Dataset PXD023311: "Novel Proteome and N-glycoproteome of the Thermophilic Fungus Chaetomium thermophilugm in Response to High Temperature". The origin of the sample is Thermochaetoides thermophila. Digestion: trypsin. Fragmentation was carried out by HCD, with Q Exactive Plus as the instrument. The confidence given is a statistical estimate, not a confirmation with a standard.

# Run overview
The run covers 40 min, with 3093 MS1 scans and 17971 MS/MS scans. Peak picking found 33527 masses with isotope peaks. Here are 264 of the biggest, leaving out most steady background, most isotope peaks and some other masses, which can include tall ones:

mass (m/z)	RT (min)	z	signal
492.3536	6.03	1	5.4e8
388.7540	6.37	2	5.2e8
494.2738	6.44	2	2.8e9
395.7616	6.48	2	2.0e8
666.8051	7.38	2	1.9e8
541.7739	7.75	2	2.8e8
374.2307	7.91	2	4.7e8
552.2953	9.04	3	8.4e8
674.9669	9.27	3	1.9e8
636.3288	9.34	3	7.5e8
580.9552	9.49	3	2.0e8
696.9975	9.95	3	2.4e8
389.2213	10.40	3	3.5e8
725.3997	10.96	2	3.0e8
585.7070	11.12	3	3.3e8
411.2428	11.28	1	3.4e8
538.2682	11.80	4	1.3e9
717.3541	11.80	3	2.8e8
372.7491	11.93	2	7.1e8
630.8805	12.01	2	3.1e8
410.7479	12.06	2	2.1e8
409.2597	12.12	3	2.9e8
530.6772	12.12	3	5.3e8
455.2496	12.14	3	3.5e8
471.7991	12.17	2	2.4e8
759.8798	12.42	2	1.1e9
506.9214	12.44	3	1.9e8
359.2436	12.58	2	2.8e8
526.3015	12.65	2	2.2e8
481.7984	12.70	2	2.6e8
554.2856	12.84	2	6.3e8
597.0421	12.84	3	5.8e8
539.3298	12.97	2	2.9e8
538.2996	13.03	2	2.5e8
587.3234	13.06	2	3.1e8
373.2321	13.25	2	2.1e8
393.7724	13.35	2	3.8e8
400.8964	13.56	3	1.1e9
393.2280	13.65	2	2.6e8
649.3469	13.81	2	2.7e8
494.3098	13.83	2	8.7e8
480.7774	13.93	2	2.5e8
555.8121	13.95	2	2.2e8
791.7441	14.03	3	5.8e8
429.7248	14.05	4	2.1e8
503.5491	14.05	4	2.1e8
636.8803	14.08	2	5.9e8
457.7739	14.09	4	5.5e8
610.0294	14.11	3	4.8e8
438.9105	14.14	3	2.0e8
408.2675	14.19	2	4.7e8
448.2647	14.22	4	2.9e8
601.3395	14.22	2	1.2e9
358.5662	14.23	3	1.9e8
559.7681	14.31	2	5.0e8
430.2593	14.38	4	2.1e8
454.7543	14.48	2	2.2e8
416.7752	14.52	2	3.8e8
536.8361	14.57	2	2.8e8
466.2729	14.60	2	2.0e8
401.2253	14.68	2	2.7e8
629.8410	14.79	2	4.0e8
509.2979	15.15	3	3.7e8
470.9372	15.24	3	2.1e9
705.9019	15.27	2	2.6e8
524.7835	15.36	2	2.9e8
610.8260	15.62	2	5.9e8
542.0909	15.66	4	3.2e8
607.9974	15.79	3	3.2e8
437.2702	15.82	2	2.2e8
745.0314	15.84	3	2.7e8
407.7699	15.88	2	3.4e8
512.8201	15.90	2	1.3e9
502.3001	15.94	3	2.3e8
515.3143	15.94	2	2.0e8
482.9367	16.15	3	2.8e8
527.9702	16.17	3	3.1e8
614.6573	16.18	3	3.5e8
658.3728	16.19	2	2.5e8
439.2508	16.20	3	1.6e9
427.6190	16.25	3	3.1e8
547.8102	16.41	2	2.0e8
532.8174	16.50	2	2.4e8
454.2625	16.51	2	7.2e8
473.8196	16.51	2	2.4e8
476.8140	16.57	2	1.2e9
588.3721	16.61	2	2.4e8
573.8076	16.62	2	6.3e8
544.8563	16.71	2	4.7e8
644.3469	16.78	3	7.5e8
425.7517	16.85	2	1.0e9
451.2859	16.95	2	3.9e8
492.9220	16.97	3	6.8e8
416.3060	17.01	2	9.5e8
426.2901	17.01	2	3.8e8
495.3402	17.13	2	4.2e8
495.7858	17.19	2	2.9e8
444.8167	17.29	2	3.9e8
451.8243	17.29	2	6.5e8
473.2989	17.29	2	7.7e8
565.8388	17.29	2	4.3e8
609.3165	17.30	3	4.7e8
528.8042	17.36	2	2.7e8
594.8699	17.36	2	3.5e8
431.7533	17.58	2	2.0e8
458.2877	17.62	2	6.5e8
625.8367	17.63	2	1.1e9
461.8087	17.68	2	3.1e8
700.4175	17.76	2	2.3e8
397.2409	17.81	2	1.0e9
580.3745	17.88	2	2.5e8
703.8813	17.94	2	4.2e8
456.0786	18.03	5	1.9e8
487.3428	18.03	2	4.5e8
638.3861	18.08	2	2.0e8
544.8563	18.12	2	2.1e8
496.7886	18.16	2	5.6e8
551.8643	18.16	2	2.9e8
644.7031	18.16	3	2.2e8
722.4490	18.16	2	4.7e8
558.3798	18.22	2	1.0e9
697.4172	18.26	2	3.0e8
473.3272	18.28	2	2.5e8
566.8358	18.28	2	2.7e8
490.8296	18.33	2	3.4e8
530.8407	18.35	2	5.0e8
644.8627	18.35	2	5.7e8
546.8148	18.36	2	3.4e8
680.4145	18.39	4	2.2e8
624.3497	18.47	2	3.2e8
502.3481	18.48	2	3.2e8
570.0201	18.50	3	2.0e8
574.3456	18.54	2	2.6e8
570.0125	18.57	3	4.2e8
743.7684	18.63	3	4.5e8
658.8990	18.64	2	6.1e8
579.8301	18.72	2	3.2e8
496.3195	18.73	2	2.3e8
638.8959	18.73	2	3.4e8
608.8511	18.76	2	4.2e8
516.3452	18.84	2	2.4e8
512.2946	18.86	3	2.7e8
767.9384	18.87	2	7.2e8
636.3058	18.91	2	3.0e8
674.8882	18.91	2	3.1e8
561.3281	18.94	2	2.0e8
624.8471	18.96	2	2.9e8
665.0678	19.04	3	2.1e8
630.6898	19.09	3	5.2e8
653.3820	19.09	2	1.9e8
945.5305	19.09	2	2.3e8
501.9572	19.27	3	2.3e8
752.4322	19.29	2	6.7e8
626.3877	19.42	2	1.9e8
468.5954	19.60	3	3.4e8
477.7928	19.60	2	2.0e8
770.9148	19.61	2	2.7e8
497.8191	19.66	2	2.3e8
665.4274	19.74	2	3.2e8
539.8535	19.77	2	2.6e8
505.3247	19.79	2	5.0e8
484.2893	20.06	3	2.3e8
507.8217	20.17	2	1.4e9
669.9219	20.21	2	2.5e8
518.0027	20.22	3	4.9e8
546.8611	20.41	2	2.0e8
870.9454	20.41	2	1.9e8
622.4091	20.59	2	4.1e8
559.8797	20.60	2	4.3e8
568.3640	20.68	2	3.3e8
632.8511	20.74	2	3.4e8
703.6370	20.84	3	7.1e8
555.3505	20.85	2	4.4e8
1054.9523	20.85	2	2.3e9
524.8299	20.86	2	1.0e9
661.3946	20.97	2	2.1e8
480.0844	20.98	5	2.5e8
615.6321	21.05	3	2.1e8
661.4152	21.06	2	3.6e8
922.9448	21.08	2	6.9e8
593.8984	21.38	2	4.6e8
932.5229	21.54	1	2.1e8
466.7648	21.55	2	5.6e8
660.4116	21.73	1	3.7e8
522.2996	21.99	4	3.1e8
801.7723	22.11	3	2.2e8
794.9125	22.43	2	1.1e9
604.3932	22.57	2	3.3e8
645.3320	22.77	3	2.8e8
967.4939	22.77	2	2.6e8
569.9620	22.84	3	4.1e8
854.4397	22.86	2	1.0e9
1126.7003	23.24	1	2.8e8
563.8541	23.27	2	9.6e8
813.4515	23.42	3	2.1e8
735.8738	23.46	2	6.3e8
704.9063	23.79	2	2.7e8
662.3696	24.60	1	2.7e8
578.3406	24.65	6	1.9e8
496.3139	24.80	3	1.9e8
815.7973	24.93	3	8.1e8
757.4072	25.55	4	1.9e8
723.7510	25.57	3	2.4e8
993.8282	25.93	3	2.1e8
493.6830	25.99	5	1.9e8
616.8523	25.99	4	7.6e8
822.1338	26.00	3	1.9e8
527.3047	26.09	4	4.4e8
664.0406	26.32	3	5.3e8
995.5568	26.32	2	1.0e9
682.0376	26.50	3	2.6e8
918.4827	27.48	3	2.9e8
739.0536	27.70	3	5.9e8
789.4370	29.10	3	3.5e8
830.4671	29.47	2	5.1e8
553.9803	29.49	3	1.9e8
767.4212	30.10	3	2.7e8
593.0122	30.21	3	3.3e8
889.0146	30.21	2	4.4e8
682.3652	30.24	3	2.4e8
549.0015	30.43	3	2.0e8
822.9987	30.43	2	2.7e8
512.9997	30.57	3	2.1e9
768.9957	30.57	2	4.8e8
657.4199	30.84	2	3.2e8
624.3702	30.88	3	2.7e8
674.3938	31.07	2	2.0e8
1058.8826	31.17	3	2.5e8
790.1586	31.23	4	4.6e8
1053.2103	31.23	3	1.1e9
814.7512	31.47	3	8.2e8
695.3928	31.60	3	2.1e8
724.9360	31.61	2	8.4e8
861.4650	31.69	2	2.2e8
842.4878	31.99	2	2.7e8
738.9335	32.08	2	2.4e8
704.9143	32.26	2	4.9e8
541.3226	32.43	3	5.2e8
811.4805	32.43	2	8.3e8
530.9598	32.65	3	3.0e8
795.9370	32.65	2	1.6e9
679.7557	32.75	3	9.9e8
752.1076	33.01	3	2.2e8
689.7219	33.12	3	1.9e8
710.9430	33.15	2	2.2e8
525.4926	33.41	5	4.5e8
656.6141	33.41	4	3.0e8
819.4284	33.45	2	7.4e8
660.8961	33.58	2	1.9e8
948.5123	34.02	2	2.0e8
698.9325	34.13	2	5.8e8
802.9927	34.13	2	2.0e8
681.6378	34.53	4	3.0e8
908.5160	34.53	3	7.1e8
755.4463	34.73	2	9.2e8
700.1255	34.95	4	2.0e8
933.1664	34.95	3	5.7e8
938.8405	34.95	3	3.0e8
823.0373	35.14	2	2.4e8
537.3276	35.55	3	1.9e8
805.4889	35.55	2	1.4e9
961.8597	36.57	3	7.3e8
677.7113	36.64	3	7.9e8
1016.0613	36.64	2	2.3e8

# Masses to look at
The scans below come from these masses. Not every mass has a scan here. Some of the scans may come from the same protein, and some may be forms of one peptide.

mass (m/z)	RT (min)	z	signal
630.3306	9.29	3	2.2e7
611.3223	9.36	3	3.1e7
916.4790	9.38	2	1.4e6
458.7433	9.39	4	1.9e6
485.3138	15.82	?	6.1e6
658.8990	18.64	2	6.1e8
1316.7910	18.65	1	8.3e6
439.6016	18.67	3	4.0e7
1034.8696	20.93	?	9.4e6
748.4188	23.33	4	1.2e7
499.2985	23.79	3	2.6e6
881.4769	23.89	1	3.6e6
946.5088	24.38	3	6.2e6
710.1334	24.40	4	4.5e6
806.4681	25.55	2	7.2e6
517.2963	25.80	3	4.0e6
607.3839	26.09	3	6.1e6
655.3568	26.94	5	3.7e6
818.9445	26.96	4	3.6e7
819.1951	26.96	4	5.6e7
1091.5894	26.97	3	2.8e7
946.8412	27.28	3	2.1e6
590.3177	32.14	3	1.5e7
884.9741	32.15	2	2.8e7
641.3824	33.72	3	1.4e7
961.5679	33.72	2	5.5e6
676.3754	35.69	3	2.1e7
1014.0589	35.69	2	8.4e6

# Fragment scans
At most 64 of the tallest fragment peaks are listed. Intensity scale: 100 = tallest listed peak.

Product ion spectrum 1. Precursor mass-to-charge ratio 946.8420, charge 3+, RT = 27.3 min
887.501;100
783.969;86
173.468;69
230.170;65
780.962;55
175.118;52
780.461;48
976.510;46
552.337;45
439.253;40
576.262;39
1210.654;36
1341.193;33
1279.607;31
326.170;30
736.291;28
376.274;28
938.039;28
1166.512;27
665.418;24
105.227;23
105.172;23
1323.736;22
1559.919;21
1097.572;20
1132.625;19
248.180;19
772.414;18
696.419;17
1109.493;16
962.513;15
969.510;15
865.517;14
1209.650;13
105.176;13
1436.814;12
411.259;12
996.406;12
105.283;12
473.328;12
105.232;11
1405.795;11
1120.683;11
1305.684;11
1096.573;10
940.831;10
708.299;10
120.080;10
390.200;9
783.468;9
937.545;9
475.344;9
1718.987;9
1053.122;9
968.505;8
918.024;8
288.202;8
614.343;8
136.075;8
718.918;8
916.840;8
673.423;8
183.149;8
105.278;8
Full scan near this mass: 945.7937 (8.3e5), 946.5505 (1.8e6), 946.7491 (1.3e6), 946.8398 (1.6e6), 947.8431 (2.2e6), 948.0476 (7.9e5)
Interpretation: (tmt)-C(cam)ADC(cam)PYLGLPAFK(tmt)PGEEVK(tmt) - 0.99
Matched peaks: 120.080 [F immonium] | 136.075 [Y immonium] | 230.170 [tag ion] | 376.274 [y1] | 390.200 [b1] | 475.344 [y2] | 576.262 [b3] | 673.423 [internal PAFK(tmt)] | 696.419 [y8++] | 708.299 [a4] | 736.291 [b4] | 780.461 [y10++] | 780.962 [y10++ 13C] | 865.517 [y12++] | 887.501 [y6] | 940.831 [p-H2O+++] | 976.510 [b13++] | 996.406 [b6] | 1109.493 [b7] | 1166.512 [b8] | 1279.607 [b9] | 1559.919 [y10]

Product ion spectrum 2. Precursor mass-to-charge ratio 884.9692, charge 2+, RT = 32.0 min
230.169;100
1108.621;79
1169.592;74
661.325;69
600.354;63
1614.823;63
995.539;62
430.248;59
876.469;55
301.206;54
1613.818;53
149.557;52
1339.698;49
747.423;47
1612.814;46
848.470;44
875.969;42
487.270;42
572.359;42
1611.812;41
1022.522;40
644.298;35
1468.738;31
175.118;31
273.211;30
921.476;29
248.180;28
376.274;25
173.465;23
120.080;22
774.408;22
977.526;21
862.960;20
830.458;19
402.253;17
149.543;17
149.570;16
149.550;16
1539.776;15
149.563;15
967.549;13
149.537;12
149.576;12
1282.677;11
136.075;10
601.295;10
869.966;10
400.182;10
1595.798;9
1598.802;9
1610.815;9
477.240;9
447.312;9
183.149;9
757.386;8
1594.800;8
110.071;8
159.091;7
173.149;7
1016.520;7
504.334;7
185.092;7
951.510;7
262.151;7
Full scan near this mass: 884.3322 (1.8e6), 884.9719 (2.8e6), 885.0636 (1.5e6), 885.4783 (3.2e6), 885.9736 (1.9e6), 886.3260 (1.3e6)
Interpretation: (tmt)-AEGIFTFLPSSQSR - 0.99
Matched peaks: 120.080 [F immonium] | 175.118 [y1] | 185.092 [internal PS] | 230.169 [tag ion] | 262.151 [y2] | 273.211 [a1] | 301.206 [b1] | 400.182 [internal PSSQ] | 402.253 [a2] | 430.248 [b2] | 477.240 [y4] | 487.270 [b3] | 572.359 [a4] | 600.354 [b4] | 644.298 [y6-NH3] | 661.325 [y6] | 747.423 [b5] | 757.386 [y7-NH3] | 774.408 [y7] | 830.458 [b6-H2O] | 848.470 [b6] | 875.969 [p-H2O++] | 876.469 [p-H2O++ 13C] | 921.476 [y8] | 967.549 [a7] | 977.526 [b7-H2O] | 995.539 [b7] | 1022.522 [y9] | 1108.621 [b8] | 1169.592 [y10] | 1282.677 [y11] | 1339.698 [y12] | 1468.738 [y13]

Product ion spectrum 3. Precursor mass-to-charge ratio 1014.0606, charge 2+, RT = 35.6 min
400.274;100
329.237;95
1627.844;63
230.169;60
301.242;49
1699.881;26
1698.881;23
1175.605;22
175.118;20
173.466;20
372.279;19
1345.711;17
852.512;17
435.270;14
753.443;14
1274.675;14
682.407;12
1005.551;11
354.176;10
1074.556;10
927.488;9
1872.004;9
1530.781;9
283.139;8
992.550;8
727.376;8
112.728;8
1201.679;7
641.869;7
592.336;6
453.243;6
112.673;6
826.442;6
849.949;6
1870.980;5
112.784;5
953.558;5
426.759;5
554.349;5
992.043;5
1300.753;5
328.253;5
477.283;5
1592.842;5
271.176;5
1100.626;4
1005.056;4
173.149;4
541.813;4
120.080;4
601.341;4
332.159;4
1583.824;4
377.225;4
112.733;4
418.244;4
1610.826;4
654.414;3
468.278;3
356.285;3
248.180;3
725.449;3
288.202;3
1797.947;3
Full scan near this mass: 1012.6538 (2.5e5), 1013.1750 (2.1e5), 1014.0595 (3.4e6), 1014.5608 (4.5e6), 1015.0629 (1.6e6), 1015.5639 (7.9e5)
Interpretation: (tmt)-VAPGQAVTFTVYEFLR - 0.99
Matched peaks: 120.080 [F immonium] | 175.118 [y1] | 230.169 [tag ion] | 271.176 [y2-NH3] | 283.139 [internal PGQ] | 288.202 [y2] | 301.242 [a1] | 329.237 [b1] | 354.176 [internal APGQ] | 372.279 [a2] | 400.274 [b2] | 418.244 [y3-NH3] | 435.270 [y3] | 453.243 [internal PGQAV] | 554.349 [b4] | 654.414 [a5] | 682.407 [b5] | 725.449 [a6] | 727.376 [y5] | 753.443 [b6] | 826.442 [y6] | 849.949 [y15++] | 852.512 [b7] | 927.488 [y7] | 953.558 [b8] | 1005.056 [p-H2O++] | 1005.551 [p-NH3++] | 1074.556 [y8] | 1100.626 [b9] | 1175.605 [y9] | 1201.679 [b10] | 1274.675 [y10] | 1300.753 [b11] | 1345.711 [y11] | 1530.781 [y13] | 1592.842 [b13] | 1610.826 [y14-NH3] | 1627.844 [y14] | 1698.881 [y15] | 1699.881 [y15 13C]

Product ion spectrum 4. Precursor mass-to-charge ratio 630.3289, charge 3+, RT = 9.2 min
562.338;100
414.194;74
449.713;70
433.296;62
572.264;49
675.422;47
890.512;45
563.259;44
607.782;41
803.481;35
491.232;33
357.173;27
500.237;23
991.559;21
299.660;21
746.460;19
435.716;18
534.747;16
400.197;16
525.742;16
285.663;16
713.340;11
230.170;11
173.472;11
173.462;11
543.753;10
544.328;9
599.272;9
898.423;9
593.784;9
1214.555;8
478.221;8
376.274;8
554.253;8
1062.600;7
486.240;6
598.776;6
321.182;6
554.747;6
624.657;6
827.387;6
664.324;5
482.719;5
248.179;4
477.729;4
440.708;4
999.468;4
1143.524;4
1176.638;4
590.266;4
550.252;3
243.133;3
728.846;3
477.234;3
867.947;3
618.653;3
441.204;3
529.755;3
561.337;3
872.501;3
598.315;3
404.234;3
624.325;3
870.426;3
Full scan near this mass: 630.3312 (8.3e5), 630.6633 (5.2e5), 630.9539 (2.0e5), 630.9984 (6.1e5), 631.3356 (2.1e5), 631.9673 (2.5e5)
Interpretation: (tmt)-SSH(cam)DNATSGAIEGK(tmt) - 0.90
Matched peaks: 230.170 [tag ion] | 243.133 [internal IE] | 299.660 [b3++] | 357.173 [b4++] | 376.274 [y1] | 404.234 [b2] | 414.194 [b5++] | 433.296 [y2] | 440.708 [b6-H2O++] | 441.204 [b6-NH3++] | 449.713 [b6++] | 491.232 [b7-H2O++] | 500.237 [b7++] | 534.747 [b8-H2O++] | 543.753 [b8++] | 544.328 [y3-H2O] | 562.338 [y3] | 563.259 [b9-H2O++] | 572.264 [b9++] | 598.315 [b3] | 598.776 [b10-H2O++] | 599.272 [b10-NH3++] | 607.782 [b10++] | 624.325 [p-H2O+++] | 624.657 [p-NH3+++] | 664.324 [b11++] | 675.422 [y4] | 713.340 [b4] | 728.846 [b12++] | 746.460 [y5] | 803.481 [y6] | 827.387 [b5] | 870.426 [a6] | 872.501 [y7-H2O] | 890.512 [y7] | 898.423 [b6] | 991.559 [y8] | 999.468 [b7] | 1062.600 [y9] | 1143.524 [b9] | 1176.638 [y10] | 1214.555 [b10]

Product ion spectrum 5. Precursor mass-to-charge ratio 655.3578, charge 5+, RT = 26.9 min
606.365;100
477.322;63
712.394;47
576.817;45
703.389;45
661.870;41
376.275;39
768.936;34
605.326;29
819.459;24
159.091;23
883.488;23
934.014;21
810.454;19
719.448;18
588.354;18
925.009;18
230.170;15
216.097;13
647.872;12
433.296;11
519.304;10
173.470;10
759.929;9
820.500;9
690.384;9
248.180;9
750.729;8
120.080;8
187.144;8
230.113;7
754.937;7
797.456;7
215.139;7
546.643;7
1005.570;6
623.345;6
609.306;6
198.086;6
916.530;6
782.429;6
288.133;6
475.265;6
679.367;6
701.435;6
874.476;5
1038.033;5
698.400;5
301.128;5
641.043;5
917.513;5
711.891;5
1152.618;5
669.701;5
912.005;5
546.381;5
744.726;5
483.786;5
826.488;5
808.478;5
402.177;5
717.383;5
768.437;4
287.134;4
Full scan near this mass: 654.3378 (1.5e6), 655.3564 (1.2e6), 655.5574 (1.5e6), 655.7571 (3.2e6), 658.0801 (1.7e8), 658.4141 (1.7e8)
Interpretation: (tmt)-YTDK(tmt)AN(deam)GLTLTQTWNTANTLETK(tmt) - 0.99
Matched peaks: 159.091 [W immonium] | 187.144 [internal LT-CO] | 198.086 [internal NT-H2O] | 215.139 [internal LT] | 216.097 [internal NT] | 230.113 [internal TQ] | 230.170 [tag ion] | 287.134 [internal NTA] | 288.133 [internal TW] | 301.128 [internal WN] | 376.275 [y1] | 402.177 [internal TWN] | 477.322 [y2] | 483.786 [b4++] | 519.304 [b5++] | 576.817 [b6++] | 588.354 [y3-H2O] | 605.326 [b7++] | 606.365 [y3] | 609.306 [b3] | 661.870 [b8++] | 701.435 [y4-H2O] | 703.389 [b9-H2O++] | 712.394 [b9++] | 719.448 [y4] | 759.929 [b10-H2O++] | 768.936 [b10++] | 810.454 [b11-H2O++] | 819.459 [b11++] | 820.500 [y5] | 874.476 [b12-H2O++] | 883.488 [b12++] | 916.530 [y6-H2O] | 917.513 [y6-NH3] | 925.009 [b13-H2O++] | 934.014 [b13++] | 1005.570 [y7] | 1152.618 [b6]

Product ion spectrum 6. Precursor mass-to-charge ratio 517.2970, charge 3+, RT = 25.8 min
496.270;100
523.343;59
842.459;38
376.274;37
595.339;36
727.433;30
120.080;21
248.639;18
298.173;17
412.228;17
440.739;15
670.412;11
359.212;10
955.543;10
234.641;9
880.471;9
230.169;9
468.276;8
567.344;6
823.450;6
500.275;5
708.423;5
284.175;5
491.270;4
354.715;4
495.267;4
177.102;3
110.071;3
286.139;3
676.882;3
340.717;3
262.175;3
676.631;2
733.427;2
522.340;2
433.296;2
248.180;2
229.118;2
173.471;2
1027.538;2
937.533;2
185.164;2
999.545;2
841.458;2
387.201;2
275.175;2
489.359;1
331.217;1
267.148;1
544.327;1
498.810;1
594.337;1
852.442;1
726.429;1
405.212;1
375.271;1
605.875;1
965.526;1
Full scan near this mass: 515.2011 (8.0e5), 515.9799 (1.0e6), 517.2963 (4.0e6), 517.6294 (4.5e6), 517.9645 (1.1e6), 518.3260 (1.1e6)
Interpretation: (tmt)-EHVLDGFFK(tmt) - 0.99
Matched peaks: 110.071 [H immonium] | 120.080 [F immonium] | 229.118 [internal LD] | 230.169 [tag ion] | 248.639 [b2++] | 262.175 [y2++] | 286.139 [internal LDG] | 298.173 [b3++] | 331.217 [a1] | 354.715 [b4++] | 359.212 [b1] | 376.274 [y1] | 412.228 [b5++] | 440.739 [b6++] | 468.276 [a2] | 496.270 [b2] | 523.343 [y2] | 567.344 [a3] | 595.339 [b3] | 670.412 [y3] | 708.423 [b4] | 727.433 [y4] | 823.450 [b5] | 842.459 [y5] | 880.471 [b6] | 937.533 [y6-H2O] | 955.543 [y6] | 999.545 [a7] | 1027.538 [b7]

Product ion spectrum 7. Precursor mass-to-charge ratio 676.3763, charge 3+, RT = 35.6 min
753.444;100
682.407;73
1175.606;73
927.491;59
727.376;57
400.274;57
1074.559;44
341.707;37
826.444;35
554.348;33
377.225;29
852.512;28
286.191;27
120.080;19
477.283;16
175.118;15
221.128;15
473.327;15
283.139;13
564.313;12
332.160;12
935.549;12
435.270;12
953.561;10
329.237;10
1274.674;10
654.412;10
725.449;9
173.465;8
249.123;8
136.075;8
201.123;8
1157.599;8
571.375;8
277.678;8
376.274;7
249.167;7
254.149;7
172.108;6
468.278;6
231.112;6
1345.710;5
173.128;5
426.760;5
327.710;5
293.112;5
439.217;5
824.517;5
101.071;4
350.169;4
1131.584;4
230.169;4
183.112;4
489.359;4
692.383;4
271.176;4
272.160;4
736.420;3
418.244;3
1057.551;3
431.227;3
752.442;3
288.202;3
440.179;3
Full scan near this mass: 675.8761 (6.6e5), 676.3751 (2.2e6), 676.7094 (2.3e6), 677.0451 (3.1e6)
Same neutral mass as scan 3, in a different charge state and at about the same time. Recurring here: that scan's y3, y5, y6, y7, y8, y9, y10 and y11.
Interpretation: (tmt)-VAPGQAVTFTVYEFLR - 0.99
Matched peaks: 101.071 [Q immonium] | 120.080 [F immonium] | 136.075 [Y immonium] | 173.128 [internal VT-CO] | 175.118 [y1] | 183.112 [internal VT-H2O] | 201.123 [internal VT] | 221.128 [internal TF-CO] | 230.169 [tag ion] | 231.112 [internal TF-H2O] | 249.123 [internal TF] | 254.149 [internal AVT-H2O] | 271.176 [y2-NH3] | 272.160 [internal AVT] | 283.139 [internal PGQ] | 288.202 [y2] | 293.112 [internal YE] | 329.237 [b1] | 332.160 [internal TFT-H2O] | 350.169 [internal TFT] | 400.274 [b2] | 418.244 [y3-NH3] | 435.270 [y3] | 440.179 [internal YEF] | 554.348 [b4] | 564.313 [y4] | 654.412 [a5] | 682.407 [b5] | 725.449 [a6] | 727.376 [y5] | 736.420 [b6-NH3] | 753.444 [b6] | 824.517 [a7] | 826.444 [y6] | 852.512 [b7] | 927.491 [y7] | 935.549 [b8-H2O] | 953.561 [b8] | 1074.559 [y8] | 1157.599 [y9-H2O] | 1175.606 [y9] | 1274.674 [y10] | 1345.710 [y11]

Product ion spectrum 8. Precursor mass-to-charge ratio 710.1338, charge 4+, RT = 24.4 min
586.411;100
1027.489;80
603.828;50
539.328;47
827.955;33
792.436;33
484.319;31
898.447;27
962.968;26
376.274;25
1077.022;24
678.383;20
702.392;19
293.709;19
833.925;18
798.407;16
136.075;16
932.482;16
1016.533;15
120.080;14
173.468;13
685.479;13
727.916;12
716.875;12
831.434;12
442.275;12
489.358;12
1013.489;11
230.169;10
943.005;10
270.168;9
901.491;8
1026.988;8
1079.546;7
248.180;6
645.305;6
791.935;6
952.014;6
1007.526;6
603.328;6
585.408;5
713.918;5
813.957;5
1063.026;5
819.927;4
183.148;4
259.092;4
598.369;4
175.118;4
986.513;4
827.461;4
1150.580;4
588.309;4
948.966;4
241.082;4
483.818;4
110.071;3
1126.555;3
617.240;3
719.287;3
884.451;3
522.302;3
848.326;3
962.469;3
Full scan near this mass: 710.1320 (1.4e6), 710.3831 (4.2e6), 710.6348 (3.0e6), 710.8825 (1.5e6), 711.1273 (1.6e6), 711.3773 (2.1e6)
Interpretation: (tmt)-DGGGEFGK(tmt)PEYAEEEVVPLK(tmt) - 0.99
Matched peaks: 120.080 [F immonium] | 136.075 [Y immonium] | 230.169 [tag ion] | 241.082 [internal EE-H2O] | 259.092 [internal EE] | 293.709 [y3++] | 376.274 [y1] | 489.358 [y2] | 586.411 [y3] | 603.828 [b8++] | 645.305 [b5] | 685.479 [y4] | 716.875 [b10++] | 719.287 [internal PEYAEE] | 798.407 [b11++] | 833.925 [b12++] | 898.447 [b13++] | 962.968 [b14++] | 1027.489 [b15++] | 1077.022 [b16++] | 1126.555 [b17++]

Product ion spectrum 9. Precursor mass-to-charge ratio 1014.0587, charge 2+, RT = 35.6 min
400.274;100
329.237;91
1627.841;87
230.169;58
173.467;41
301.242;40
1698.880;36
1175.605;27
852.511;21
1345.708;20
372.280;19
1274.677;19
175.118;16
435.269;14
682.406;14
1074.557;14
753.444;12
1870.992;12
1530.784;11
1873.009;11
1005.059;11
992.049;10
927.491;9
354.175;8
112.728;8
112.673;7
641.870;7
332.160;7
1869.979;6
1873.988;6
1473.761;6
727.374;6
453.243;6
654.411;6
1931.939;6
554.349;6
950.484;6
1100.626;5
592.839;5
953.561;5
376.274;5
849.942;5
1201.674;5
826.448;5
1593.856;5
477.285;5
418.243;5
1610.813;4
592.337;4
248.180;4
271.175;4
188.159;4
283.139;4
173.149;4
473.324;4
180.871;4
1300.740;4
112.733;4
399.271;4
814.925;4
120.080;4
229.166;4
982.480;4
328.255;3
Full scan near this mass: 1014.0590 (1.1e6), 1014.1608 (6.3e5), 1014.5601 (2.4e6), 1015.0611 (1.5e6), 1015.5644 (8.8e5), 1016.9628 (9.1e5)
The same precursor as scan 3 and at about the same time. Recurring here: scan 3's y8, y9, y10, y11, y13, y14, y15 and y15++.
Interpretation: (tmt)-VAPGQAVTFTVYEFLR - 0.99
Matched peaks: 120.080 [F immonium] | 175.118 [y1] | 230.169 [tag ion] | 271.175 [y2-NH3] | 283.139 [internal PGQ] | 301.242 [a1] | 329.237 [b1] | 354.175 [internal APGQ] | 372.280 [a2] | 400.274 [b2] | 418.243 [y3-NH3] | 435.269 [y3] | 453.243 [internal PGQAV] | 554.349 [b4] | 654.411 [a5] | 682.406 [b5] | 727.374 [y5] | 753.444 [b6] | 826.448 [y6] | 849.942 [y15++] | 852.511 [b7] | 927.491 [y7] | 953.561 [b8] | 1005.059 [p-H2O++] | 1074.557 [y8] | 1100.626 [b9] | 1175.605 [y9] | 1201.674 [b10] | 1274.677 [y10] | 1300.740 [b11] | 1345.708 [y11] | 1473.761 [y12] | 1530.784 [y13] | 1610.813 [y14-NH3] | 1627.841 [y14] | 1698.880 [y15]

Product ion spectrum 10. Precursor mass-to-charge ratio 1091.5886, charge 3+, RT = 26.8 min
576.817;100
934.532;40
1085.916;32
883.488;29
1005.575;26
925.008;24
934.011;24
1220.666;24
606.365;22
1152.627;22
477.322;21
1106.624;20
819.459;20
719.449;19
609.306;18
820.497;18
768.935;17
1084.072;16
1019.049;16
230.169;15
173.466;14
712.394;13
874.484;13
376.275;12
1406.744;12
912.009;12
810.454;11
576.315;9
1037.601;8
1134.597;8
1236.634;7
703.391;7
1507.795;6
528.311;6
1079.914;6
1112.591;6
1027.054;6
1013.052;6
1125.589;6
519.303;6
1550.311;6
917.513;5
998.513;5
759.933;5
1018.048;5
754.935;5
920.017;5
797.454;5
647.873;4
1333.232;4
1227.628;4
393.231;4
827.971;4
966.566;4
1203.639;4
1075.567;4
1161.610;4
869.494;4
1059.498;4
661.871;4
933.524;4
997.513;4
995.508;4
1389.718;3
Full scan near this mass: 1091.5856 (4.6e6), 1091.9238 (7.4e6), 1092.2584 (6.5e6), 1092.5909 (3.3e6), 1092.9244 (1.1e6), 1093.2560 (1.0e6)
Same neutral mass as scan 5, at another charge and at about the same time. The peaks in common include scan 5's b12++, b13++, y1, y2, y3, y4, y5 and y7.
Interpretation: (tmt)-YTDK(tmt)AN(deam)GLTLTQTWNTANTLETK(tmt) - 0.99
Matched peaks: 230.169 [tag ion] | 376.275 [y1] | 393.231 [b1] | 477.322 [y2] | 519.303 [b5++] | 576.817 [b6++] | 606.365 [y3] | 609.306 [b3] | 661.871 [b8++] | 703.391 [b9-H2O++] | 712.394 [b9++] | 719.449 [y4] | 759.933 [b10-H2O++] | 768.935 [b10++] | 810.454 [b11-H2O++] | 819.459 [b11++] | 820.497 [y5] | 874.484 [b12-H2O++] | 883.488 [b12++] | 917.513 [y6-NH3] | 925.008 [b13-H2O++] | 934.011 [b13++] | 934.532 [y6] | 966.566 [b4] | 1005.575 [y7] | 1018.048 [b14-H2O++] | 1027.054 [b14++] | 1037.601 [b5] | 1075.567 [b15-NH3++] | 1084.072 [b15++] | 1085.916 [p-NH3+++] | 1106.624 [y8] | 1125.589 [b16-H2O++] | 1134.597 [b16++] | 1152.627 [b6] | 1161.610 [b17-NH3++] | 1203.639 [y9-NH3] | 1220.666 [y9] | 1389.718 [y10-NH3] | 1406.744 [y10] | 1507.795 [y11]

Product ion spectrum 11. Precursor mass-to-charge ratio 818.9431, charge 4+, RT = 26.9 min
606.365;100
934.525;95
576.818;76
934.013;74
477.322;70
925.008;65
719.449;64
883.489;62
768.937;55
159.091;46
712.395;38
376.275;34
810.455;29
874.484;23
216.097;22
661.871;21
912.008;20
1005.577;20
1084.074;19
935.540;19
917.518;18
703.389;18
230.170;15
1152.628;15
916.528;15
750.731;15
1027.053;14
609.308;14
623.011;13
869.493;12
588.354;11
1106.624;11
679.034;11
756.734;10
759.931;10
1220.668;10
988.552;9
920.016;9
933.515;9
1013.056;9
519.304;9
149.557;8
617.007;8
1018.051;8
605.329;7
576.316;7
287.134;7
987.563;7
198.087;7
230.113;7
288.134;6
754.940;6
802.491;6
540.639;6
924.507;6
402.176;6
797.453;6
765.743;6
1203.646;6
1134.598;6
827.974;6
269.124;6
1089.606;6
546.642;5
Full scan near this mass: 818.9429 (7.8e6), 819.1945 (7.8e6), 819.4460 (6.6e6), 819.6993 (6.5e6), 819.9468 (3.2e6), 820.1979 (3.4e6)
The same neutral mass as scan 10, at another charge and at about the same time. The peaks in common include scan 10's b16++, y1, y2, y3, y4, y7, y8 and y9.
Interpretation: (tmt)-YTDK(tmt)AN(deam)GLTLTQTWNTANTLETK(tmt) - 0.99
Matched peaks: 159.091 [W immonium] | 198.087 [internal NT-H2O] | 216.097 [internal NT] | 230.113 [internal TQ] | 230.170 [tag ion] | 269.124 [internal NTA-H2O] | 287.134 [internal NTA] | 288.134 [internal TW] | 376.275 [y1] | 402.176 [internal TWN] | 477.322 [y2] | 519.304 [b5++] | 576.818 [b6++] | 588.354 [y3-H2O] | 605.329 [b7++] | 606.365 [y3] | 609.308 [b3] | 661.871 [b8++] | 703.389 [b9-H2O++] | 712.395 [b9++] | 719.449 [y4] | 759.931 [b10-H2O++] | 768.937 [b10++] | 802.491 [y5-H2O] | 810.455 [b11-H2O++] | 874.484 [b12-H2O++] | 883.489 [b12++] | 916.528 [y6-H2O] | 917.518 [y6-NH3] | 925.008 [b13-H2O++] | 934.013 [b13++] | 987.563 [y7-H2O] | 988.552 [y7-NH3] | 1005.577 [y7] | 1018.051 [b14-H2O++] | 1027.053 [b14++] | 1084.074 [b15++] | 1089.606 [y8-NH3] | 1106.624 [y8] | 1134.598 [b16++] | 1152.628 [b6] | 1203.646 [y9-NH3] | 1220.668 [y9]

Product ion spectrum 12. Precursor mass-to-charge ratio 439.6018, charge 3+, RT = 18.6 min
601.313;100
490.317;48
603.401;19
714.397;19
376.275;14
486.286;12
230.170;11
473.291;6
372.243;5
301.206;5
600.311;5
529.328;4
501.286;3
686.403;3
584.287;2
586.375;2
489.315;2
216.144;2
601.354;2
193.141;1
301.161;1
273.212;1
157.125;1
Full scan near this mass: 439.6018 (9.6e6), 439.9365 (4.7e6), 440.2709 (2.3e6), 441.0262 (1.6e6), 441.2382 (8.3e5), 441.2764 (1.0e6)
Interpretation: (tmt)-AANDLLNK(tmt) - 0.99
Matched peaks: 230.170 [tag ion] | 273.212 [a1] | 301.206 [b1] | 372.243 [b2] | 376.275 [y1] | 486.286 [b3] | 490.317 [y2] | 584.287 [b4-NH3] | 586.375 [y3-NH3] | 601.313 [b4] | 603.401 [y3] | 686.403 [a5] | 714.397 [b5]

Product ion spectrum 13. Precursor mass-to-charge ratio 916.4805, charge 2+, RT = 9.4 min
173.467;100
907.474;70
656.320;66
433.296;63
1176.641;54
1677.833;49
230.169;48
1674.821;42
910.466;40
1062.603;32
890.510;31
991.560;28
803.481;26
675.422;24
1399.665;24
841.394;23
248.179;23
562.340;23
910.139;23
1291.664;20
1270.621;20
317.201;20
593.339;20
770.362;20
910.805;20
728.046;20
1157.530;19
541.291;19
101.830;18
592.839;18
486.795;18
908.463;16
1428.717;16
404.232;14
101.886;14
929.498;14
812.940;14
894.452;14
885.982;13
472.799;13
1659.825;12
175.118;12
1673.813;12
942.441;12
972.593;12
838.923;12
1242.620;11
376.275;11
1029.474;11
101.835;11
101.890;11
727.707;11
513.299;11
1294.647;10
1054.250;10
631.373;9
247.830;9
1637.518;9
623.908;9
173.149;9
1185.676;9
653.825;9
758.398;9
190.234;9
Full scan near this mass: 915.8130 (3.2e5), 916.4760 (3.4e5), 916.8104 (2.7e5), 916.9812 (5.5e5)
Compared with scan 4, this peptide measures about 57.02 Da lighter. Shared peaks include scan 4's y2, y3, y4, y6, y7, y8, y9 and y10. Shifted by that mass: that scan's b3 to 541.291, b4 to 656.320, b5 to 770.362, b6 to 841.394, b7 to 942.441.
Interpretation: (tmt)-SSHDNATSGAIEGK(tmt) - 0.99
Matched peaks: 230.169 [tag ion] | 317.201 [b1] | 376.275 [y1] | 404.232 [b2] | 433.296 [y2] | 513.299 [a3] | 541.291 [b3] | 562.340 [y3] | 656.320 [b4] | 675.422 [y4] | 770.362 [b5] | 803.481 [y6] | 841.394 [b6] | 890.510 [y7] | 907.474 [p-H2O++] | 942.441 [b7] | 991.560 [y8] | 1029.474 [b8] | 1062.603 [y9] | 1157.530 [b10] | 1176.641 [y10] | 1242.620 [a11] | 1270.621 [b11] | 1291.664 [y11] | 1399.665 [b12] | 1428.717 [y12]

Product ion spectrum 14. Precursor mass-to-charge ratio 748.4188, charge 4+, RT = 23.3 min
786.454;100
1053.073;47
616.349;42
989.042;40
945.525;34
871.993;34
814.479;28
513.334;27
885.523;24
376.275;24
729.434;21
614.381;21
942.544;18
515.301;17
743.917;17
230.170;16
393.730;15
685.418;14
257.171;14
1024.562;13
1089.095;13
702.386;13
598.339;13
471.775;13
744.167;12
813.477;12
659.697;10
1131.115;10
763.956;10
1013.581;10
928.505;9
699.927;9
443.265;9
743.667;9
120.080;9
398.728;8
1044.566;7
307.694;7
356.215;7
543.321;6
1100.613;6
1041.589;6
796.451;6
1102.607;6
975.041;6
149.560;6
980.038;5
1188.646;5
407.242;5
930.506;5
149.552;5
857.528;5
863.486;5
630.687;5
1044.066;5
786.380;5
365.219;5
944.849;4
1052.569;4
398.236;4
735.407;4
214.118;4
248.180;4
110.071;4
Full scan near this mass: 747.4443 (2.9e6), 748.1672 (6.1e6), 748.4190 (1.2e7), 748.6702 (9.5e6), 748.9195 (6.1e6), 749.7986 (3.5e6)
Interpretation: (tmt)-EGVTLGVGASFDTQK(tmt)LDQATHK(tmt) with an M+1 precursor - 0.99
Matched peaks: 110.071 [H immonium] | 120.080 [F immonium] | 214.118 [internal GVG] | 230.170 [tag ion] | 257.171 [y2++] | 307.694 [y3++] | 376.275 [y1] | 398.236 [y5-H2O++] | 398.728 [y5-NH3++] | 407.242 [y5++] | 513.334 [y2] | 515.301 [b3] | 543.321 [y10+++] | 598.339 [b4-H2O] | 614.381 [y3] | 616.349 [b4] | 630.687 [y12+++] | 659.697 [y13+++] | 685.418 [y4] | 699.927 [y8++] | 702.386 [y15+++] | 729.434 [b5] | 735.407 [y16+++] | 743.667 [p-H2O++++] | 743.917 [p-NH3++++] | 744.167 [p-NH3++++ 13C] | 763.956 [y9++] | 786.454 [b6] | 796.451 [y5-NH3] | 813.477 [y5] | 814.479 [y10++] | 857.528 [a7] | 863.486 [y11-NH3++] | 871.993 [y11++] | 885.523 [b7] | 928.505 [y6] | 942.544 [b8] | 945.525 [y12++] | 975.041 [b15++] | 980.038 [y13-H2O++] | 989.042 [y13++] | 1013.581 [b9] | 1024.562 [y14++] | 1041.589 [y7] | 1044.066 [y15-H2O++] | 1044.566 [y15-NH3++] | 1053.073 [y15++] | 1089.095 [b17++] | 1100.613 [b10] | 1102.607 [y16++] | 1131.115 [y17++] | 1188.646 [b19++]

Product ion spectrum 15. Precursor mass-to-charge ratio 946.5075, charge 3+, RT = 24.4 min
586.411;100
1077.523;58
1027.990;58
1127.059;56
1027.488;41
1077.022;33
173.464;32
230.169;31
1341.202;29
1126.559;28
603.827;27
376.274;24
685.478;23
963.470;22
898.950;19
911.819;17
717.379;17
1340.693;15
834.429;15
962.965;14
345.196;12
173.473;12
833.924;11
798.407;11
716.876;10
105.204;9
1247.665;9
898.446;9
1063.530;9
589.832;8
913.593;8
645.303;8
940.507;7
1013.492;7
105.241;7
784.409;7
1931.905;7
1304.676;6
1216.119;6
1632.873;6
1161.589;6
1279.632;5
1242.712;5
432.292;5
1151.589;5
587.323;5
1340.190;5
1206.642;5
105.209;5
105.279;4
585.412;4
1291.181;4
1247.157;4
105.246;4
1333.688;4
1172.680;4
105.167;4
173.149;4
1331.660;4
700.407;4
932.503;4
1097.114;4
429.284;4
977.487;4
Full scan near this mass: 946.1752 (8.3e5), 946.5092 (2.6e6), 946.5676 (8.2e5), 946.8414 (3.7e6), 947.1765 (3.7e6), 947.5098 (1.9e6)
The same neutral mass as scan 8, at another charge and at about the same time. The peaks in common include that scan's b13++, b14++, b15++, b16++, b17++, y1, y3 and y4.
Interpretation: (tmt)-DGGGEFGK(tmt)PEYAEEEVVPLK(tmt) - 0.99
Matched peaks: 230.169 [tag ion] | 345.196 [b1] | 376.274 [y1] | 586.411 [y3] | 603.827 [b8++] | 645.303 [b5] | 685.478 [y4] | 716.876 [b10++] | 717.379 [b10++ 13C] | 798.407 [b11++] | 833.924 [b12++] | 834.429 [b12++ 13C] | 898.446 [b13++] | 898.950 [b13++ 13C] | 913.593 [y6] | 940.507 [p-H2O+++] | 962.965 [b14++] | 963.470 [b14++ 13C] | 1027.488 [b15++] | 1027.990 [b15++ 13C] | 1077.022 [b16++] | 1077.523 [b16++ 13C] | 1097.114 [y15++] | 1126.559 [b17++] | 1127.059 [b17++ 13C] | 1206.642 [b8] | 1242.712 [y9] | 1247.157 [y19++] | 1247.665 [y19++ 13C]

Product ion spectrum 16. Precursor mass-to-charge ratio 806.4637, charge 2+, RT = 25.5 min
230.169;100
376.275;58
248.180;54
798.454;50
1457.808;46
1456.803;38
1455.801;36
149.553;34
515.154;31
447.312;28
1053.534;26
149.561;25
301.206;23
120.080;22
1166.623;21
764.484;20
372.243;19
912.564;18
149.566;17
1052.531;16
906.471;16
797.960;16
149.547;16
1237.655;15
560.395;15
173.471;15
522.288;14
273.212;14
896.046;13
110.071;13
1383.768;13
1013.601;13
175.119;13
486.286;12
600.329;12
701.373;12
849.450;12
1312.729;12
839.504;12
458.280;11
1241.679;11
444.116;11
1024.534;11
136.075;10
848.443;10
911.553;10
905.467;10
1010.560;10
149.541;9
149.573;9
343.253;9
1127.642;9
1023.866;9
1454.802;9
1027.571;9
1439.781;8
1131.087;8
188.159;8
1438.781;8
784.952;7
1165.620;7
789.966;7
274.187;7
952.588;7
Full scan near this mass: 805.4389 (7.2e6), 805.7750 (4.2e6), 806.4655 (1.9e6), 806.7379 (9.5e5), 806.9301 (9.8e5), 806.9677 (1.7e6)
Interpretation: (tmt)-AANNTFGFIAK(tmt) - 0.99
Matched peaks: 120.080 [F immonium] | 230.169 [tag ion] | 273.212 [a1] | 301.206 [b1] | 372.243 [b2] | 376.275 [y1] | 447.312 [y2] | 486.286 [b3] | 560.395 [y3] | 600.329 [b4] | 701.373 [b5] | 764.484 [y5] | 848.443 [b6] | 905.467 [b7] | 911.553 [y6] | 1024.534 [a8] | 1052.531 [b8] | 1165.620 [b9]

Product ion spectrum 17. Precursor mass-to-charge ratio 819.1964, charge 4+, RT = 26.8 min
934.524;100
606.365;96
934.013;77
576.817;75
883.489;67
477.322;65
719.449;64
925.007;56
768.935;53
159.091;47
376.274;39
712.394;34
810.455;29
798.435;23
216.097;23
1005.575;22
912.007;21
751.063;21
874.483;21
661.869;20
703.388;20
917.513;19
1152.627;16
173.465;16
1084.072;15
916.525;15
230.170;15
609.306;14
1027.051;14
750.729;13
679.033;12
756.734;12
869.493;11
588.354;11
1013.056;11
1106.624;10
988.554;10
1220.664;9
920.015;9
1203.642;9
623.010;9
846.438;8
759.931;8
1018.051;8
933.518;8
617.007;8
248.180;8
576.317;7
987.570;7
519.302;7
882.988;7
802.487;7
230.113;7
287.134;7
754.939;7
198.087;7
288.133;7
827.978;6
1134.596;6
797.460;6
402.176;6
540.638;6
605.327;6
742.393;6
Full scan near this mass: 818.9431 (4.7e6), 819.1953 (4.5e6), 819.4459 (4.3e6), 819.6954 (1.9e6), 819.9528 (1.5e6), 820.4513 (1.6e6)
Interpretation: (tmt)-YTDK(tmt)AN(deam)GLTLTQTWNTANTLETK(tmt) with an M+1 precursor - 0.90
Matched peaks: 159.091 [W immonium] | 198.087 [internal NT-H2O] | 216.097 [internal NT] | 230.113 [internal TQ] | 230.170 [tag ion] | 287.134 [internal NTA] | 288.133 [internal TW] | 376.274 [y1] | 402.176 [internal TWN] | 477.322 [y2] | 519.302 [b5++] | 576.817 [b6++] | 588.354 [y3-H2O] | 605.327 [b7++] | 606.365 [y3] | 609.306 [b3] | 661.869 [b8++] | 703.388 [b9-H2O++] | 712.394 [b9++] | 719.449 [y4] | 759.931 [b10-H2O++] | 768.935 [b10++] | 802.487 [y5-H2O] | 810.455 [b11-H2O++] | 874.483 [b12-H2O++] | 883.489 [b12++] | 916.525 [y6-H2O] | 917.513 [y6-NH3] | 925.007 [b13-H2O++] | 934.013 [b13++] | 987.570 [y7-H2O] | 988.554 [y7-NH3] | 1005.575 [y7] | 1018.051 [b14-H2O++] | 1027.051 [b14++] | 1084.072 [b15++] | 1106.624 [y8] | 1134.596 [b16++] | 1152.627 [b6] | 1203.642 [y9-NH3] | 1220.664 [y9]

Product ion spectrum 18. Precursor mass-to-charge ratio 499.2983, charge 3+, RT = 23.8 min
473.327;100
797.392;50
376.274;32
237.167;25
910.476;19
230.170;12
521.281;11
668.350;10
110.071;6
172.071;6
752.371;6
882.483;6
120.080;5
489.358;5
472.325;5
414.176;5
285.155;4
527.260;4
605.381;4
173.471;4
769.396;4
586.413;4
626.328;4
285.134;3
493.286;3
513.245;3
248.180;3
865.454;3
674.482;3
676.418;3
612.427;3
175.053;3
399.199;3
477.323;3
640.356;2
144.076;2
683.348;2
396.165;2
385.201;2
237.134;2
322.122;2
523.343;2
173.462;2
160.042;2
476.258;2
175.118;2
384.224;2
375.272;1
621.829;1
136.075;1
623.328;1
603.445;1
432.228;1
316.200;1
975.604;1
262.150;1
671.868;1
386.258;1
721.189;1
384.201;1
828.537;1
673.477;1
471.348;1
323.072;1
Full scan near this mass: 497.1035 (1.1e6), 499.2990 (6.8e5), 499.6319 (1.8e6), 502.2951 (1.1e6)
Interpretation: no reliable match

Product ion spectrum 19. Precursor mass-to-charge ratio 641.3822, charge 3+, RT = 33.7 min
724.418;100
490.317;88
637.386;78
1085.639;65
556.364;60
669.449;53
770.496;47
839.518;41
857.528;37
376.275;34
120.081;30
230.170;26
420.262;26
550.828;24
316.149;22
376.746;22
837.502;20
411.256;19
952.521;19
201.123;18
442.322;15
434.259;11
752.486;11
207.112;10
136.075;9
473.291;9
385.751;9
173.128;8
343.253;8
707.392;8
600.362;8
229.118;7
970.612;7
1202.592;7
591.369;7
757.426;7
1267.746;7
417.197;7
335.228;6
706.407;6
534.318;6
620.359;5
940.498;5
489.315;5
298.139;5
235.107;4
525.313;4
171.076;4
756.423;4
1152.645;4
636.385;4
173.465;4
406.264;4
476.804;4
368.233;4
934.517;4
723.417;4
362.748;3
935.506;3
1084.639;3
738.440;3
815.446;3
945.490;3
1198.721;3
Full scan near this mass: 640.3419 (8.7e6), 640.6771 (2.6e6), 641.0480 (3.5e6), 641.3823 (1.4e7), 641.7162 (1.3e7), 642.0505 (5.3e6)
Interpretation: (tmt)-LVNLTSLDLSFNK(tmt) - 0.99
Matched peaks: 120.081 [F immonium] | 173.128 [internal SL-CO] | 201.123 [internal SL] | 207.112 [internal SF-CO] | 229.118 [internal LD] | 230.170 [tag ion] | 235.107 [internal SF] | 298.139 [internal SLD-H2O] | 316.149 [internal SLD] | 343.253 [b1] | 376.275 [y1] | 417.197 [internal TSLD] | 442.322 [b2] | 473.291 [y2-NH3] | 490.317 [y2] | 556.364 [b3] | 620.359 [y3-NH3] | 637.386 [y3] | 669.449 [b4] | 706.407 [y4-H2O] | 707.392 [y4-NH3] | 724.418 [y4] | 752.486 [b5-H2O] | 770.496 [b5] | 837.502 [y5] | 839.518 [b6-H2O] | 857.528 [b6] | 934.517 [y6-H2O] | 935.506 [y6-NH3] | 952.521 [y6] | 970.612 [b7] | 1085.639 [b8] | 1152.645 [y8] | 1198.721 [b9] | 1267.746 [b10-H2O]

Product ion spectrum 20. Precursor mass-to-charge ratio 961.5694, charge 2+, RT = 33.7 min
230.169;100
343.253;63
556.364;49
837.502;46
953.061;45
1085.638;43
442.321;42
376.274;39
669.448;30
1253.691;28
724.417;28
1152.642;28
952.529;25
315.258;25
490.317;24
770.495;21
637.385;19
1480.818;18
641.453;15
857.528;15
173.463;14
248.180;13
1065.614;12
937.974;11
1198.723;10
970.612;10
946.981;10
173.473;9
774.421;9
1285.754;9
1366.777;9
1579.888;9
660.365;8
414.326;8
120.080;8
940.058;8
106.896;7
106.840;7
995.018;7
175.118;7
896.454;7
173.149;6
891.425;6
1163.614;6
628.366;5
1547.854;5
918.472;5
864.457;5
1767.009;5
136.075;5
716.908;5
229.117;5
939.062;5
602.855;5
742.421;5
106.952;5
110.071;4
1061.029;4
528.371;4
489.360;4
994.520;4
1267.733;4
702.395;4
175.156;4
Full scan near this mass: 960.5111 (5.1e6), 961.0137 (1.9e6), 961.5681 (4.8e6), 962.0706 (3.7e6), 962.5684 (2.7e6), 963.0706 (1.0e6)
The same neutral mass as scan 19, at another charge and at about the same time. Recurring here: scan 19's b9, y1, y2, y3, y4, y5, y6 and y8.
Interpretation: (tmt)-LVNLTSLDLSFNK(tmt) - 0.99
Matched peaks: 120.080 [F immonium] | 229.117 [internal LD] | 230.169 [tag ion] | 315.258 [a1] | 343.253 [b1] | 376.274 [y1] | 414.326 [a2] | 442.321 [b2] | 490.317 [y2] | 528.371 [a3] | 556.364 [b3] | 637.385 [y3] | 641.453 [a4] | 669.448 [b4] | 724.417 [y4] | 770.495 [b5] | 837.502 [y5] | 857.528 [b6] | 952.529 [y6] | 953.061 [p-NH3++] | 970.612 [b7] | 1065.614 [y7] | 1085.638 [b8] | 1152.642 [y8] | 1198.723 [b9] | 1253.691 [y9] | 1267.733 [b10-H2O] | 1285.754 [b10] | 1366.777 [y10] | 1480.818 [y11] | 1579.888 [y12]

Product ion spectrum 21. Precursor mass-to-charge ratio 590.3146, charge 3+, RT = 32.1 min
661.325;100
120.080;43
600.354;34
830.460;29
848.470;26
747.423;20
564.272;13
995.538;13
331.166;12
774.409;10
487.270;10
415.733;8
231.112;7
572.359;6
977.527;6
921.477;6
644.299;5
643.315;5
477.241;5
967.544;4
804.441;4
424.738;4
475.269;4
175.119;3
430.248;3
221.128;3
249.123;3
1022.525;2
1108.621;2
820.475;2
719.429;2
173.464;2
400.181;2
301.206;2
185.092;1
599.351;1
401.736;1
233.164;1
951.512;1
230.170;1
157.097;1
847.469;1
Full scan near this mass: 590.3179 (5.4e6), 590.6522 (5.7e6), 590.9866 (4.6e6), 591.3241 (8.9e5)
Same neutral mass as scan 2, in a different charge state and at about the same time. Shared peaks include scan 2's b7, b8, y1, y4, y6, y7, y8 and y9.
Interpretation: (tmt)-AEGIFTFLPSSQSR - 0.90
Matched peaks: 120.080 [F immonium] | 157.097 [internal PS-CO] | 175.119 [y1] | 185.092 [internal PS] | 221.128 [internal FT-CO] | 230.170 [tag ion] | 231.112 [internal FT-H2O] | 249.123 [internal FT] | 301.206 [b1] | 331.166 [y6++] | 400.181 [internal PSSQ] | 430.248 [b2] | 477.241 [y4] | 487.270 [b3] | 564.272 [y5] | 572.359 [a4] | 600.354 [b4] | 643.315 [y6-H2O] | 644.299 [y6-NH3] | 661.325 [y6] | 719.429 [a5] | 747.423 [b5] | 774.409 [y7] | 820.475 [a6] | 830.460 [b6-H2O] | 848.470 [b6] | 921.477 [y8] | 967.544 [a7] | 977.527 [b7-H2O] | 995.538 [b7] | 1022.525 [y9] | 1108.621 [b8]

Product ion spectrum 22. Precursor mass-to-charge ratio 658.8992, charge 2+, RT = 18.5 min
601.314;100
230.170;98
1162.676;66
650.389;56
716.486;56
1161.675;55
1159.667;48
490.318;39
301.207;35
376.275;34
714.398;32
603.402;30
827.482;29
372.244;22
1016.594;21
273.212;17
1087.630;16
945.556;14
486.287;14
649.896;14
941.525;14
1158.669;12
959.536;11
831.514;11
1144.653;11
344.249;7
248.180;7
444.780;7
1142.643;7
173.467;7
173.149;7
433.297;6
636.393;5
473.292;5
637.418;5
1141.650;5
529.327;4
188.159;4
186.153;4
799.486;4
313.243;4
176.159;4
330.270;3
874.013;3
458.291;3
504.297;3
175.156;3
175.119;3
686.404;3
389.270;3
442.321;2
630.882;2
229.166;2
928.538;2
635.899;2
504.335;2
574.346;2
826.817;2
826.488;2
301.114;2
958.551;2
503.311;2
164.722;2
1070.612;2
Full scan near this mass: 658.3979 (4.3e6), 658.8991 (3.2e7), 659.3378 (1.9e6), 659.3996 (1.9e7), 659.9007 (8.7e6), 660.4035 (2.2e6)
Same neutral mass as scan 12, in a different charge state and at about the same time. Shared peaks include that scan's b1, b2, b3, b4, b5, y1, y2 and y3.
Interpretation: (tmt)-AANDLLNK(tmt) - 0.99
Matched peaks: 230.170 [tag ion] | 273.212 [a1] | 301.114 [internal AND] | 301.207 [b1] | 344.249 [a2] | 372.244 [b2] | 376.275 [y1] | 458.291 [a3] | 473.292 [y2-NH3] | 486.287 [b3] | 490.318 [y2] | 601.314 [b4] | 603.402 [y3] | 649.896 [p-H2O++] | 650.389 [p-NH3++] | 686.404 [a5] | 714.398 [b5] | 716.486 [y4] | 799.486 [a6] | 827.482 [b6] | 831.514 [y5] | 941.525 [b7] | 945.556 [y6] | 1016.594 [y7]

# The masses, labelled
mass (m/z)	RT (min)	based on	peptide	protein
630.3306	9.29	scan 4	(tmt)-SSH(cam)DNATSGAIEGK(tmt)	Mitochondrial outer membrane protein porin (G0SEB1)
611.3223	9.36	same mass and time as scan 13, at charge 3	(tmt)-SSHDNATSGAIEGK(tmt)	Mitochondrial outer membrane protein porin (G0SEB1)
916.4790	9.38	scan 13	(tmt)-SSHDNATSGAIEGK(tmt)	Mitochondrial outer membrane protein porin (G0SEB1)
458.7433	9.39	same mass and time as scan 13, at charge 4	(tmt)-SSHDNATSGAIEGK(tmt)	Mitochondrial outer membrane protein porin (G0SEB1)
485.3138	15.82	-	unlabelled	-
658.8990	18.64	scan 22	(tmt)-AANDLLNK(tmt)	Mitochondrial outer membrane protein porin (G0SEB1)
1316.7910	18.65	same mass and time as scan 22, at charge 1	(tmt)-AANDLLNK(tmt)	Mitochondrial outer membrane protein porin (G0SEB1)
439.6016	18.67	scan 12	(tmt)-AANDLLNK(tmt)	Mitochondrial outer membrane protein porin (G0SEB1)
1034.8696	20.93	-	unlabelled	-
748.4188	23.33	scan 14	(tmt)-EGVTLGVGASFDTQK(tmt)LDQATHK(tmt) with an M+1 precursor	Mitochondrial outer membrane protein porin (G0SEB1)
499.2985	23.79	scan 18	unlabelled	-
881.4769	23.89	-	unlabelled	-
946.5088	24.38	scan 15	(tmt)-DGGGEFGK(tmt)PEYAEEEVVPLK(tmt)	Uncharacterized protein (G0SEB8)
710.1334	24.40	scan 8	(tmt)-DGGGEFGK(tmt)PEYAEEEVVPLK(tmt)	Uncharacterized protein (G0SEB8)
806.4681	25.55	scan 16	(tmt)-AANNTFGFIAK(tmt)	TOG domain-containing protein (G0RZM7)
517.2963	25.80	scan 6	(tmt)-EHVLDGFFK(tmt)	TOG domain-containing protein (G0RZM7)
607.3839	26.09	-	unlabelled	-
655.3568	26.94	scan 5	(tmt)-YTDK(tmt)AN(deam)GLTLTQTWNTANTLETK(tmt)	Mitochondrial outer membrane protein porin (G0SEB1)
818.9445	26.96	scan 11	(tmt)-YTDK(tmt)AN(deam)GLTLTQTWNTANTLETK(tmt)	Mitochondrial outer membrane protein porin (G0SEB1)
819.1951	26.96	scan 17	(tmt)-YTDK(tmt)AN(deam)GLTLTQTWNTANTLETK(tmt) with an M+1 precursor	Mitochondrial outer membrane protein porin (G0SEB1)
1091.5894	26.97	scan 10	(tmt)-YTDK(tmt)AN(deam)GLTLTQTWNTANTLETK(tmt)	Mitochondrial outer membrane protein porin (G0SEB1)
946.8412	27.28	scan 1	(tmt)-C(cam)ADC(cam)PYLGLPAFK(tmt)PGEEVK(tmt)	Uncharacterized protein (G0SEB8)
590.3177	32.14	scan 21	(tmt)-AEGIFTFLPSSQSR	Mitochondrial outer membrane protein porin (G0SEB1)
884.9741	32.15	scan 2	(tmt)-AEGIFTFLPSSQSR	Mitochondrial outer membrane protein porin (G0SEB1)
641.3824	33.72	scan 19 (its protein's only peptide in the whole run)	(tmt)-LVNLTSLDLSFNK(tmt)	Protein phosphatase 1 regulatory subunit 7 (G0SCE6) (rests on one peptide)
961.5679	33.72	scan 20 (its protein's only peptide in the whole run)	(tmt)-LVNLTSLDLSFNK(tmt)	Protein phosphatase 1 regulatory subunit 7 (G0SCE6) (rests on one peptide)
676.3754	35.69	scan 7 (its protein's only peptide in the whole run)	(tmt)-VAPGQAVTFTVYEFLR	Putative mitochondrial succinate-fumarate transporter protein (G0S3M5) (rests on one peptide)
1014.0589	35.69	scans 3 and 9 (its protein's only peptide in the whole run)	(tmt)-VAPGQAVTFTVYEFLR	Putative mitochondrial succinate-fumarate transporter protein (G0S3M5) (rests on one peptide)

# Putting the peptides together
- Scans 1, 8 and 15: 2 peptides of Uncharacterized protein (CTHT_0063190, G0SEB8, Chaetomium thermophilum). These scans cover residues 153-172 and 310-328 of its 336 residues.
- Scans 2, 4, 5, 10, 11, 12, 13, 14, 17, 21 and 22: 5 peptides of Mitochondrial outer membrane protein porin (CTHT_0063120, G0SEB1, Chaetomium thermophilum). These scans cover residues 12-19, 47-83, 96-109 and 253-274 of its 283 residues.
- Scans 6 and 16: 2 peptides of TOG domain-containing protein (CTHT_0003510, G0RZM7, Chaetomium thermophilum). These scans cover residues 711-719 and 979-989 of its 1204 residues.